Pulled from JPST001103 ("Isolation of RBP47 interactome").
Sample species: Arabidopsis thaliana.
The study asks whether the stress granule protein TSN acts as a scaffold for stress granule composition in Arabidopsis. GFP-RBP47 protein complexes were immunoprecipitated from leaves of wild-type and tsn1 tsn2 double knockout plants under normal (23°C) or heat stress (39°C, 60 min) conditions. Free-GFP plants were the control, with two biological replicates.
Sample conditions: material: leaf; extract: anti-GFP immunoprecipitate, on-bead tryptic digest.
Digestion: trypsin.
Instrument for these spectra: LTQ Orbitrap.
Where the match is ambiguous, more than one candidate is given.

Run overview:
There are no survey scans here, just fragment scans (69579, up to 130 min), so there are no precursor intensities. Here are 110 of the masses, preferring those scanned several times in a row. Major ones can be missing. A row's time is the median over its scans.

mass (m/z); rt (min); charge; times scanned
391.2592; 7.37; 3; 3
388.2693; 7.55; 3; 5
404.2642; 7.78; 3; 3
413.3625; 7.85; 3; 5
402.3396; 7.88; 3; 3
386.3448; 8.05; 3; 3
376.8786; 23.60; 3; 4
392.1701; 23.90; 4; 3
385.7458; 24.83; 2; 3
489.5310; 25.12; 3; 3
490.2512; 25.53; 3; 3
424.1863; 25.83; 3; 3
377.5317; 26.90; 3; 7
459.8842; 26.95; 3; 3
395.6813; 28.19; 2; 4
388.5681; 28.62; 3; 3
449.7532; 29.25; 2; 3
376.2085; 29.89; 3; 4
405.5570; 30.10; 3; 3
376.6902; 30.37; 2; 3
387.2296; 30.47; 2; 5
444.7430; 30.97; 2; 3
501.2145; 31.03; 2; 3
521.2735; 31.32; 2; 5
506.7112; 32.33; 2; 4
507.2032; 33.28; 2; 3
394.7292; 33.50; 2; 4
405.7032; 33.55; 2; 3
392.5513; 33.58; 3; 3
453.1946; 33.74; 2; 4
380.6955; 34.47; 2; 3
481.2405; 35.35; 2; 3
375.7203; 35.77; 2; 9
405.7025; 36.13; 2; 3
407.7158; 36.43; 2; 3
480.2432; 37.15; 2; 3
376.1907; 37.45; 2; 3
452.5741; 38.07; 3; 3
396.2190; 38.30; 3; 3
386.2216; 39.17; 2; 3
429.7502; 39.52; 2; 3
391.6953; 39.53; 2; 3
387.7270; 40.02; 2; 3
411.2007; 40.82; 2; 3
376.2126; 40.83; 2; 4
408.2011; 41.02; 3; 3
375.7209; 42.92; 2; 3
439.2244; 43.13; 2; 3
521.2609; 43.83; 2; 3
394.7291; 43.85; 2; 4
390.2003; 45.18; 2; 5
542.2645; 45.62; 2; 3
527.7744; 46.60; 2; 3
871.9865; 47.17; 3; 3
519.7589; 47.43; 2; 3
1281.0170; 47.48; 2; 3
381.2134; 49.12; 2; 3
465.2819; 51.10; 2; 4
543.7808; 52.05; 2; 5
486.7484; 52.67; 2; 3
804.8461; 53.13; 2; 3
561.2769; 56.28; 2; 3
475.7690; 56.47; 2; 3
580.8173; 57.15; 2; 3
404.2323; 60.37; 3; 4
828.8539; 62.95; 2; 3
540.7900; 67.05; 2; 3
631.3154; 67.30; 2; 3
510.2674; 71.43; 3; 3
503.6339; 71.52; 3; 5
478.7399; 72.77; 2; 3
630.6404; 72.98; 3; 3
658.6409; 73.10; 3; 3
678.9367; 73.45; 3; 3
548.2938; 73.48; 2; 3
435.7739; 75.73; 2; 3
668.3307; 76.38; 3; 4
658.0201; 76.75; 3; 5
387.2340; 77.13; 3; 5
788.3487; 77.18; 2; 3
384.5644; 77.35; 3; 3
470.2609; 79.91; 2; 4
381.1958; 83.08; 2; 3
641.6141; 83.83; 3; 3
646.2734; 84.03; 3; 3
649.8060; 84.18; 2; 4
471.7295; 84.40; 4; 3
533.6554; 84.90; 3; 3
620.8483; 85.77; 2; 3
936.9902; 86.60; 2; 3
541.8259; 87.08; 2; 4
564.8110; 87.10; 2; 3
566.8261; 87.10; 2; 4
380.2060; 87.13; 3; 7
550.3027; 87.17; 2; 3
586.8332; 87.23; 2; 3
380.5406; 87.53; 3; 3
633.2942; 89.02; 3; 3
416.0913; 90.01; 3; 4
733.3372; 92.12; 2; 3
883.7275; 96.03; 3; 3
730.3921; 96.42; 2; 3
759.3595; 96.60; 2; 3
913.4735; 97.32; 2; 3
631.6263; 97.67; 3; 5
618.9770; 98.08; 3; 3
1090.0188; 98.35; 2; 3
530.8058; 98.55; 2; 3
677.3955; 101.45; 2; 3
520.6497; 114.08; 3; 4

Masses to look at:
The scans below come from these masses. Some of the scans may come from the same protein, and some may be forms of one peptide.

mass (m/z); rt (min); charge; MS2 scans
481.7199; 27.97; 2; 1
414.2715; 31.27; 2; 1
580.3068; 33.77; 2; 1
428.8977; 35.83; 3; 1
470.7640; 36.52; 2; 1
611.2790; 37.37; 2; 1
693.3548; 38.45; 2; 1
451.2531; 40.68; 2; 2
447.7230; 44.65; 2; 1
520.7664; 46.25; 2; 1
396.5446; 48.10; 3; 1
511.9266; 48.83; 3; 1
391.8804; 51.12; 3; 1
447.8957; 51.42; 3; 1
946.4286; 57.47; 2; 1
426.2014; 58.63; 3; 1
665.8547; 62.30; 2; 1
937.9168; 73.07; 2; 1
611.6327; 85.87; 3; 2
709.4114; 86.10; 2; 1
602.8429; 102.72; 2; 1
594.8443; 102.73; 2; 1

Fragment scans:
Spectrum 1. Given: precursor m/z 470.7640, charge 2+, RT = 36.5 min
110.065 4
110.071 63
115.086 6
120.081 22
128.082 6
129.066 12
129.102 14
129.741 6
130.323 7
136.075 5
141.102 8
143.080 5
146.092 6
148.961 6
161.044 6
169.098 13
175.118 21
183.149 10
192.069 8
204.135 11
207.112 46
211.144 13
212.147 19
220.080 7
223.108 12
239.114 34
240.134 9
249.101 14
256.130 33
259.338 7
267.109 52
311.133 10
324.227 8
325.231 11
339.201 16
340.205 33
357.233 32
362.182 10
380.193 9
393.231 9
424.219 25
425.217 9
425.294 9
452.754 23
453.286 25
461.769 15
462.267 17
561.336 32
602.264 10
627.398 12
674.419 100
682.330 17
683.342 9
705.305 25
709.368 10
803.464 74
Possible peptides:
1) HEIVTSVR - confident
Protein: THO complex subunit 2 (THO2, F4IAT2)
Ions assigned:
110.071: H immonium
175.118: y1
239.114: a2
240.134: b4 2+
249.101: b2-H2O
267.109: b2
362.182: b3-H2O
380.193: b3
393.231: y7-H2O 2+
462.267: y4
561.336: y5
674.419: y6
803.464: y7

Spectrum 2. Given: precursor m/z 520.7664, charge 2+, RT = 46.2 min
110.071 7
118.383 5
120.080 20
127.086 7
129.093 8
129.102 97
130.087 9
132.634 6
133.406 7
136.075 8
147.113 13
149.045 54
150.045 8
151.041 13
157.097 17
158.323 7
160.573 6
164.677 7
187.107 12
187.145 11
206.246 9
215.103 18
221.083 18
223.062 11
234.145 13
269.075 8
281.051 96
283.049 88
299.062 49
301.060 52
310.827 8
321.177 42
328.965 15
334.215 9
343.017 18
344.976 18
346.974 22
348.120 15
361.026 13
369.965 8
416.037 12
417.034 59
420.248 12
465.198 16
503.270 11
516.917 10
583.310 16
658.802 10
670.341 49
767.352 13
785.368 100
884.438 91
Possible peptides:
1) GVVDSYVSSK - confident
Protein: Tudor/PWWP/MBT superfamily protein (AXX17_At5g10620, A0A178UB98)
Ions assigned:
129.102: a2
130.087: y1-NH3
136.075: Y immonium
147.113: y1
157.097: b2
234.145: y2
321.177: y3
420.248: y4
465.198: internal VDSY
583.310: y5
670.341: y6
767.352: y7-H2O
785.368: y7
884.438: y8

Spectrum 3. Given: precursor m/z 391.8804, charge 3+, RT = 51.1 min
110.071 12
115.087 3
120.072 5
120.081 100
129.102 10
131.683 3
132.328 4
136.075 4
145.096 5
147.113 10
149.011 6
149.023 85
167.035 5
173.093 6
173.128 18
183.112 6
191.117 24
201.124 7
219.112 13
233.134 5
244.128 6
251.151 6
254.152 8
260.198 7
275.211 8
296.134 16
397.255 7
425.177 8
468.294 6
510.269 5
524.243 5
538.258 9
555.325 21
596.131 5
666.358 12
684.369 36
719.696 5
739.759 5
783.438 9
Possible peptides:
1) FAATVESAHLK - confident
Protein: Serine/threonine-protein phosphatase 2A 65 kDa regulatory subunit A beta isoform (PP2AA2, Q38950)
Ions assigned:
110.071: H immonium
120.081: F immonium
129.102: y1-H2O
145.096: internal AT-CO
147.113: y1
173.093: internal AT
173.128: internal TV-CO
183.112: internal TV-H2O
191.117: a2
201.124: internal TV
219.112: b2
244.128: internal AAT
251.151: internal HL
260.198: y2
296.134: internal SAH
397.255: y3
425.177: internal ESAH
468.294: y4
555.325: y5
666.358: y6-H2O
684.369: y6
783.438: y7

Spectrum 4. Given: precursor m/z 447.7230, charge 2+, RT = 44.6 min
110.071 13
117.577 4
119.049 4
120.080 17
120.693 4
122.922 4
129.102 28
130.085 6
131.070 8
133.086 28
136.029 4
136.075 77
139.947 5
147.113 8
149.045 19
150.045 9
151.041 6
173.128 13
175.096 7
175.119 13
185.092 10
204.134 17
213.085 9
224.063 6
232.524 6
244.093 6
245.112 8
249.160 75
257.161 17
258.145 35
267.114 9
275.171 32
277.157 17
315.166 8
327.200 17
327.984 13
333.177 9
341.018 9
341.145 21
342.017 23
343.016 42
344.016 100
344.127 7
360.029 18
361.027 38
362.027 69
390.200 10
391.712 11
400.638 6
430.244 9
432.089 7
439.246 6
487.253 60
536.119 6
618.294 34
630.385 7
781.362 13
Possible peptides:
1) IYMPDQK - confident
Protein: Ribosome production factor 2 homolog (At3g23620, Q9LUG5)
Ions assigned:
129.102: y1-H2O
130.085: y1-NH3
136.075: Y immonium
147.113: y1
249.160: a2
257.161: y2-H2O
258.145: y2-NH3
275.171: y2
277.157: b2
341.145: internal PDQ
344.127: internal MPD
390.200: y3
487.253: y4
618.294: y5
781.362: y6

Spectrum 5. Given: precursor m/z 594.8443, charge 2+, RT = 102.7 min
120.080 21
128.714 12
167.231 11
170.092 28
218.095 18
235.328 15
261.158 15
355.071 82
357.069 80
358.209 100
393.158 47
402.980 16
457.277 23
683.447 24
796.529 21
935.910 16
Possible peptides:
1) NMFIILVPNK - confident
Protein: Translation initiation factor IF3-2, chloroplastic (IF3-2, O82234)
Ions assigned:
120.080: F immonium
218.095: a2
261.158: y2
358.209: y3
393.158: b3
457.277: y4
683.447: y6
796.529: y7

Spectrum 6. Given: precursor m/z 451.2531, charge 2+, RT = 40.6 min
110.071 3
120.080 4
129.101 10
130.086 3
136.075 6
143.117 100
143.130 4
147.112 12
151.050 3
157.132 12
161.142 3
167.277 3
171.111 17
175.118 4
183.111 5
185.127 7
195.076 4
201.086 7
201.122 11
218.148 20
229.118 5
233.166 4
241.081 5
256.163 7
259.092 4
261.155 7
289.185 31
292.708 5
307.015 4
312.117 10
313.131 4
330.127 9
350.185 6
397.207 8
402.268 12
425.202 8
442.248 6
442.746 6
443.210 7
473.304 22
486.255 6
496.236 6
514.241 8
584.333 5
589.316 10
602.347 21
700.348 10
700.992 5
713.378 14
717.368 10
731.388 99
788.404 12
Possible peptides:
1) AVEEALAAK - confident
Protein: FHA domain-containing protein DDL (DDL, Q8W4D8)
Ions assigned:
129.101: y1-H2O
130.086: y1-NH3
143.117: a2
147.112: y1
157.132: internal AL-CO
171.111: b2
185.127: internal AL
201.086: internal EA
201.122: y2-NH3
218.148: y2
229.118: internal VE
241.081: internal EE-H2O
256.163: internal ALA
259.092: internal EE
289.185: y3
312.117: internal EEA-H2O
330.127: internal EEA
402.268: y4
442.248: parent-H2O 2+
442.746: parent-H2O 2+ isotope
443.210: internal EEAL
473.304: y5
584.333: y6-H2O
602.347: y6
713.378: y7-H2O
731.388: y7

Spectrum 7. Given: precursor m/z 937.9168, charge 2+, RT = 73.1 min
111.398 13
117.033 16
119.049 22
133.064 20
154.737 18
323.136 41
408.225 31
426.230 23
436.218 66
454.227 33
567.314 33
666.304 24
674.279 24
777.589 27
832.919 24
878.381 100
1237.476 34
Possible peptides:
1) (pyro)-QAASLLADEDPDETSSSR - fairly confident
Protein: Dynamin-2B (DRP2B, Q9LQ55)
Ions assigned:
323.136: b4-H2O
426.230: a5
436.218: y4
454.227: b5
567.314: b6
666.304: y6
878.381: y8
1237.476: y11

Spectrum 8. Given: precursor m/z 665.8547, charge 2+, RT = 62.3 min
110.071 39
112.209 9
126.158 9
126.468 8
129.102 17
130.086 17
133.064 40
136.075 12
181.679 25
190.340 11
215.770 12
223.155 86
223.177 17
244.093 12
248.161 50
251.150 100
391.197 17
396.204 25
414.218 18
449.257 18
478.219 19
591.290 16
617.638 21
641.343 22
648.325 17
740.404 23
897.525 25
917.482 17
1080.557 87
Possible peptides:
1) HLYVQVIDDTK - confident
Protein: Large ribosomal subunit protein uL18c (RPL18, Q9SX68)
Ions assigned:
110.071: H immonium
129.102: y1-H2O
130.086: y1-NH3
136.075: Y immonium
223.155: a2
248.161: y2
251.150: b2
391.197: internal YVQ
396.204: b3-H2O
414.218: b3
478.219: y4
591.290: y5
641.343: b5
740.404: b6
917.482: y8
1080.557: y9

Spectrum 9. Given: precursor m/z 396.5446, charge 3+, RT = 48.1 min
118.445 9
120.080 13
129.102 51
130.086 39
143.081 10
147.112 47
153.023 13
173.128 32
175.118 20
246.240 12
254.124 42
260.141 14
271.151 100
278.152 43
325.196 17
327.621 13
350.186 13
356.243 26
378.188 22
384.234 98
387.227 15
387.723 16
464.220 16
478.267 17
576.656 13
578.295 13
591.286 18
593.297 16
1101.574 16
Possible peptides:
1) NRLPNDSLMK - confident
Protein: Ribosome production factor 2 homolog (At3g23620, Q9LUG5)
Ions assigned:
129.102: y1-H2O
130.086: y1-NH3
147.112: y1
254.124: b2-NH3
260.141: y2-H2O
271.151: b2
278.152: y2
356.243: a3
384.234: b3
478.267: y4
593.297: y5

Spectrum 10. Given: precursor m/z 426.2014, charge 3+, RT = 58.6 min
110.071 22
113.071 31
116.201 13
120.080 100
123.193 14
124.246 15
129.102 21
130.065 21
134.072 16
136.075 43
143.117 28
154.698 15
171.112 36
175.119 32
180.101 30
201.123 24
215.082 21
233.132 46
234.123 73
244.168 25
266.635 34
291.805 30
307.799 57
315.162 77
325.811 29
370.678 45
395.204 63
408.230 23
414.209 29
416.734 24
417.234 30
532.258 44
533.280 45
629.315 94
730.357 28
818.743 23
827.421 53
Possible peptides:
1) NFGMPTPHGYR - confident
Protein: Acetyl-coenzyme A carboxylase carboxyl transferase subunit alpha, chloroplastic (CAC3, Q9LD43)
Ions assigned:
110.071: H immonium
120.080: F immonium
136.075: Y immonium
175.119: y1
234.123: a2
266.635: y4 2+
315.162: y5 2+
395.204: y3
414.209: y7 2+
532.258: y4
629.315: y5
730.357: y6
827.421: y7

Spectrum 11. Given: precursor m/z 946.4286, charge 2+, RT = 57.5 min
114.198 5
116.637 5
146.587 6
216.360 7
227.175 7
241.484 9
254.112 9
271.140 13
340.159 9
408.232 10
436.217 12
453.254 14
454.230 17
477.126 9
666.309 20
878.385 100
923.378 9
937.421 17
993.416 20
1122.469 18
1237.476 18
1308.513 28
Relative to scan 7, the neutral mass is about 17.02 Da heavier. The peaks in common include scan 7's y4, y6, y8 and y11.
Possible peptides:
1) QAASLLADEDPDETSSSR - fairly confident
Protein: Dynamin-2B (DRP2B, Q9LQ55)
Ions assigned:
227.175: internal LL
254.112: b3-NH3
271.140: b3
340.159: b4-H2O
436.217: y4
453.254: b5-H2O
454.230: b5-NH3
666.309: y6
878.385: y8
937.421: parent-H2O 2+
993.416: y9
1122.469: y10
1237.476: y11
1308.513: y12

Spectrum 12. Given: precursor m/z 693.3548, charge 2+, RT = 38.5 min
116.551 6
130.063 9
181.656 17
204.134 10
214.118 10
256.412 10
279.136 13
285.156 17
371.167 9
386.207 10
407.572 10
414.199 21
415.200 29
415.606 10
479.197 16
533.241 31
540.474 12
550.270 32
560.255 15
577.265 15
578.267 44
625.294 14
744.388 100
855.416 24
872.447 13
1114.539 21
Possible peptides:
1) ATVNQQPESGGLGK - fairly confident
Protein: THO complex subunit 2 (THO2, F4IAT2)
Ions assigned:
204.134: y2
285.156: internal GGLG
371.167: internal NQQ
386.207: b4
625.294: b6-NH3
744.388: y8
855.416: y9-NH3
872.447: y9
1114.539: y11

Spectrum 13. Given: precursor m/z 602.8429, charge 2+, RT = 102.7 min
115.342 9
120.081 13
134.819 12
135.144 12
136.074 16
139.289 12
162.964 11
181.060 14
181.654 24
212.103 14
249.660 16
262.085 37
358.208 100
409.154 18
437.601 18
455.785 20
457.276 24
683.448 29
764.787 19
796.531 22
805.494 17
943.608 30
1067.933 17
Relative to scan 5, this peptide measures about 16.00 Da heavier. Shared peaks include scan 5's y3, y4, y6 and y7. Moved by the same mass: scan 5's b3 to 409.154.
Possible peptides:
1) NM(ox)FIILVPNK - confident
Protein: Translation initiation factor IF3-2, chloroplastic (IF3-2, O82234)
Ions assigned:
120.081: F immonium
212.103: internal PN
262.085: b2
358.208: y3
409.154: b3
457.276: y4
683.448: y6
796.531: y7
943.608: y8

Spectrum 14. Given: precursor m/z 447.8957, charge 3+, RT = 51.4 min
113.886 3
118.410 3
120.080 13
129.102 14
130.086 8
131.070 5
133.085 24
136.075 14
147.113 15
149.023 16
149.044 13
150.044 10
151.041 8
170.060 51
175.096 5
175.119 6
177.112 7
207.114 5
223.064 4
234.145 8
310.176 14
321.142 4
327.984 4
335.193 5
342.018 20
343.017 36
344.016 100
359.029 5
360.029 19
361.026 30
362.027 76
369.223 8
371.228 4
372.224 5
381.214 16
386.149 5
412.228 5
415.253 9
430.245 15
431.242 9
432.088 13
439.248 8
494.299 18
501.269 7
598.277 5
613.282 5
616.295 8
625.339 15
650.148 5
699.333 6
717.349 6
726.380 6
Possible peptides:
1) KTAAEDTMLAYK - leaning
2) KTAAEDTMIAYK - doubtful
Protein: 14-3-3-like protein G-BOX factor 14 lambda (GRF6, P48349) (or a close relative)
Ions assigned for the leading candidate:
129.102: y1-H2O
130.086: y1-NH3
136.075: Y immonium
147.113: y1
310.176: y2
372.224: b4
381.214: y3
494.299: y4
501.269: b5
616.295: b6
625.339: y5
699.333: b7-H2O
717.349: b7
726.380: y6

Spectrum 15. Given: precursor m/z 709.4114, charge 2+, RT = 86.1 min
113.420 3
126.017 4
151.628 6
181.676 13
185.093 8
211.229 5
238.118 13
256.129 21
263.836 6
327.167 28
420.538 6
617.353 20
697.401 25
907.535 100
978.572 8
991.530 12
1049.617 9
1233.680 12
Possible peptides:
1) AIPSAAPLPALPGSR - fairly confident
Protein: Transducin/WD40 repeat-like superfamily protein (TWD40-2, F4KIH8)
Ions assigned:
185.093: internal PS
238.118: internal PSA-H2O
256.129: internal PSA
327.167: internal PSAA
617.353: y13 2+
697.401: y7
907.535: y9
978.572: y10
1049.617: y11
1233.680: y13

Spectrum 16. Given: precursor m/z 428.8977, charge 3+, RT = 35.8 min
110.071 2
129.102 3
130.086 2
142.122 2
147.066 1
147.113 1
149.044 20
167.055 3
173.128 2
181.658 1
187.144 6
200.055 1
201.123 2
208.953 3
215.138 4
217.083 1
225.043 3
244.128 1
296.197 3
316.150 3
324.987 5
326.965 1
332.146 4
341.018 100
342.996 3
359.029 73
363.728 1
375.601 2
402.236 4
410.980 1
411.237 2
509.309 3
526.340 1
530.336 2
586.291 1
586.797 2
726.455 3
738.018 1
Possible peptides:
1) ISDENPVKPASK - fairly confident
Protein: THO complex subunit 2 (THO2, F4IAT2)
Ions assigned:
129.102: y1-H2O
130.086: y1-NH3
147.113: y1
173.128: a2
201.123: b2
316.150: b3
363.728: y7 2+
402.236: y4
530.336: y5
586.291: y11 2+
586.797: y11 2+ isotope
726.455: y7

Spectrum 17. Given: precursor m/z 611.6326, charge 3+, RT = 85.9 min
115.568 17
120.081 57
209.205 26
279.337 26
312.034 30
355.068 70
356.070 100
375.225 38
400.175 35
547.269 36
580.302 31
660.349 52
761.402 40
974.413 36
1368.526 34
Possible peptides:
1) DGFMVHASQVTLGDVEK - fairly confident
Protein: Histone deacetylase HDT4 (HDT4, Q9M4T3)
Ions assigned:
120.081: F immonium
375.225: y3
547.269: y5
660.349: y6
761.402: y7

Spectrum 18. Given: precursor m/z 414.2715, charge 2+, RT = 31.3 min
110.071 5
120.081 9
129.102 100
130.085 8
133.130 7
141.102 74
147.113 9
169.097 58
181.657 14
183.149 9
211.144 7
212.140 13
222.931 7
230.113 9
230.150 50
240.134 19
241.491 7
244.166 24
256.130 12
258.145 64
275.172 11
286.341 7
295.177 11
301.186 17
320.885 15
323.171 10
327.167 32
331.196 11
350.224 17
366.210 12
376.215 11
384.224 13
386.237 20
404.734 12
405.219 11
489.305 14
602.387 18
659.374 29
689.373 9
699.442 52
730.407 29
Possible peptides:
1) KPLLTQK - confident
Protein: Transducin/WD40 repeat-like superfamily protein (TWD40-2, F4KIH8)
Ions assigned:
129.102: y1-H2O
130.085: y1-NH3
147.113: y1
258.145: y2-NH3
275.172: y2
350.224: y6 2+
376.215: y3
489.305: y4
602.387: y5
699.442: y6

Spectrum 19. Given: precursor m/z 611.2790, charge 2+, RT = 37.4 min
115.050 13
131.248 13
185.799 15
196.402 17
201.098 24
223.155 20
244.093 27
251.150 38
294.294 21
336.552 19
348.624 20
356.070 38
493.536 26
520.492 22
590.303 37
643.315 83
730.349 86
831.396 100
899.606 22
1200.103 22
Possible peptides:
1) GGEFTSPNQER - confident
Protein: hypothetical protein (AT9943_LOCUS21802, A0A7G2FJ54)
Ions assigned:
115.050: b2
244.093: b3
643.315: y5
730.349: y6
831.396: y7

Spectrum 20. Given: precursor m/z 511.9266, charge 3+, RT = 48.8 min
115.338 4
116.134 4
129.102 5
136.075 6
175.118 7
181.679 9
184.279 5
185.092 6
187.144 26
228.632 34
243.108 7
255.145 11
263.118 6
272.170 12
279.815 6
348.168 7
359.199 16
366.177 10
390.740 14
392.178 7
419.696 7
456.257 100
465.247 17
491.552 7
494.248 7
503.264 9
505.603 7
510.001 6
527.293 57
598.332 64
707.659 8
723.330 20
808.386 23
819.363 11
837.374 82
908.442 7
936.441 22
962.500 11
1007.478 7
Possible peptides:
1) EVHVEENVAAPSPR - confident
Protein: hypothetical protein (AT9943_LOCUS21802, A0A7G2FJ54)
Ions assigned:
175.118: y1
185.092: internal PS
228.632: y4 2+
255.145: y2-NH3
272.170: y2
348.168: b3-H2O
359.199: y3
366.177: b3
456.257: y4
465.247: b4
527.293: y5
598.332: y6
723.330: b6
819.363: b7-H2O
837.374: b7
908.442: a8
936.441: b8
1007.478: b9

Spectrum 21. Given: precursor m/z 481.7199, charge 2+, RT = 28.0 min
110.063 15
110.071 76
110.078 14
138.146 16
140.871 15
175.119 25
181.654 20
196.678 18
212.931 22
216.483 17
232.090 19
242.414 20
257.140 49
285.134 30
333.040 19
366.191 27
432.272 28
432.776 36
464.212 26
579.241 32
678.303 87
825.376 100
Possible peptides:
1) HFVDSSDR - confident
Protein: Spatacsin carboxy-terminus protein (At4g39420, F4JW20)
Ions assigned:
110.071: H immonium
175.119: y1
257.140: a2
285.134: b2
366.191: b3-H2O
464.212: y4
579.241: y5
678.303: y6
825.376: y7

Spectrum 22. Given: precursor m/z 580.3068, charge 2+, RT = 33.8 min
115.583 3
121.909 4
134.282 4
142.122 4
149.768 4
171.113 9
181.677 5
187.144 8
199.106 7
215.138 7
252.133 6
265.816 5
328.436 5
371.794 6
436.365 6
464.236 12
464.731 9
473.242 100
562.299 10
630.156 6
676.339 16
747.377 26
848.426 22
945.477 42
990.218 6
Possible peptides:
1) LTPTANTTANR - confident
Protein: THO complex subunit 2 (THO2, F4IAT2)
Ions assigned:
171.113: internal TP-CO
187.144: a2
199.106: internal TP
215.138: b2
464.236: y9-H2O 2+
464.731: y9-NH3 2+
473.242: y9 2+
562.299: y5
676.339: y6
747.377: y7
848.426: y8
945.477: y9

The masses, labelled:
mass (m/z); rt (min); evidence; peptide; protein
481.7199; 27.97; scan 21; HFVDSSDR; Spatacsin carboxy-terminus protein (F4JW20)
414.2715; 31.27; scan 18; KPLLTQK; TWD40-2
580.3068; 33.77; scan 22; LTPTANTTANR; THO2
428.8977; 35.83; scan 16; ISDENPVKPASK; THO2
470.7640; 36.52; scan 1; HEIVTSVR; THO2
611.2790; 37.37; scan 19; GGEFTSPNQER; hypothetical protein (A0A7G2FJ54)
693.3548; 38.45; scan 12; ATVNQQPESGGLGK; THO2
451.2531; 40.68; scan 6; AVEEALAAK; DDL
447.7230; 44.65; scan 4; IYMPDQK; At3g23620
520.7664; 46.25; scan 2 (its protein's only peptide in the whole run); GVVDSYVSSK; Tudor/PWWP/MBT superfamily protein (A0A178UB98) (rests on one peptide)
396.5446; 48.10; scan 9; NRLPNDSLMK; At3g23620
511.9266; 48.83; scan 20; EVHVEENVAAPSPR; hypothetical protein (A0A7G2FJ54)
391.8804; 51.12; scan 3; FAATVESAHLK; PP2AA2
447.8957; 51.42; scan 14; KTAAEDTMLAYK (I or L uncertain); GRF6 (or a close relative)
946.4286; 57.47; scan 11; QAASLLADEDPDETSSSR; DRP2B
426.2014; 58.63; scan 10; NFGMPTPHGYR; CAC3
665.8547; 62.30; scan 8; HLYVQVIDDTK; RPL18
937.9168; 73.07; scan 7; (pyro)-QAASLLADEDPDETSSSR; DRP2B
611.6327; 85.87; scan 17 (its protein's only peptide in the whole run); DGFMVHASQVTLGDVEK; HDT4 (rests on one peptide)
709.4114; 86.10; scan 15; AIPSAAPLPALPGSR; TWD40-2
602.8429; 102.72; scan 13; NM(ox)FIILVPNK; IF3-2
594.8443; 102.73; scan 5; NMFIILVPNK; IF3-2

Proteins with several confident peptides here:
- Scans 1, 12, 16 and 22: 4 peptides of THO complex subunit 2 (THO2, F4IAT2). These scans cover residues 423-433, 1257-1270, 1325-1336 and 1434-1441 of its 1823 residues.
- Scans 4 and 9: 2 peptides of Ribosome production factor 2 homolog (At3g23620, Q9LUG5). These scans cover residues 232-241 and 270-276 of its 314 residues.
- Scans 15 and 18: 2 peptides of Transducin/WD40 repeat-like superfamily protein (TWD40-2, F4KIH8). These scans cover residues 402-416 and 1192-1198 of its 1377 residues.
- Scans 19 and 20: 2 peptides of hypothetical protein (AT9943_LOCUS21802, A0A7G2FJ54). These scans cover residues 56-69 and 141-151 of its 974 residues.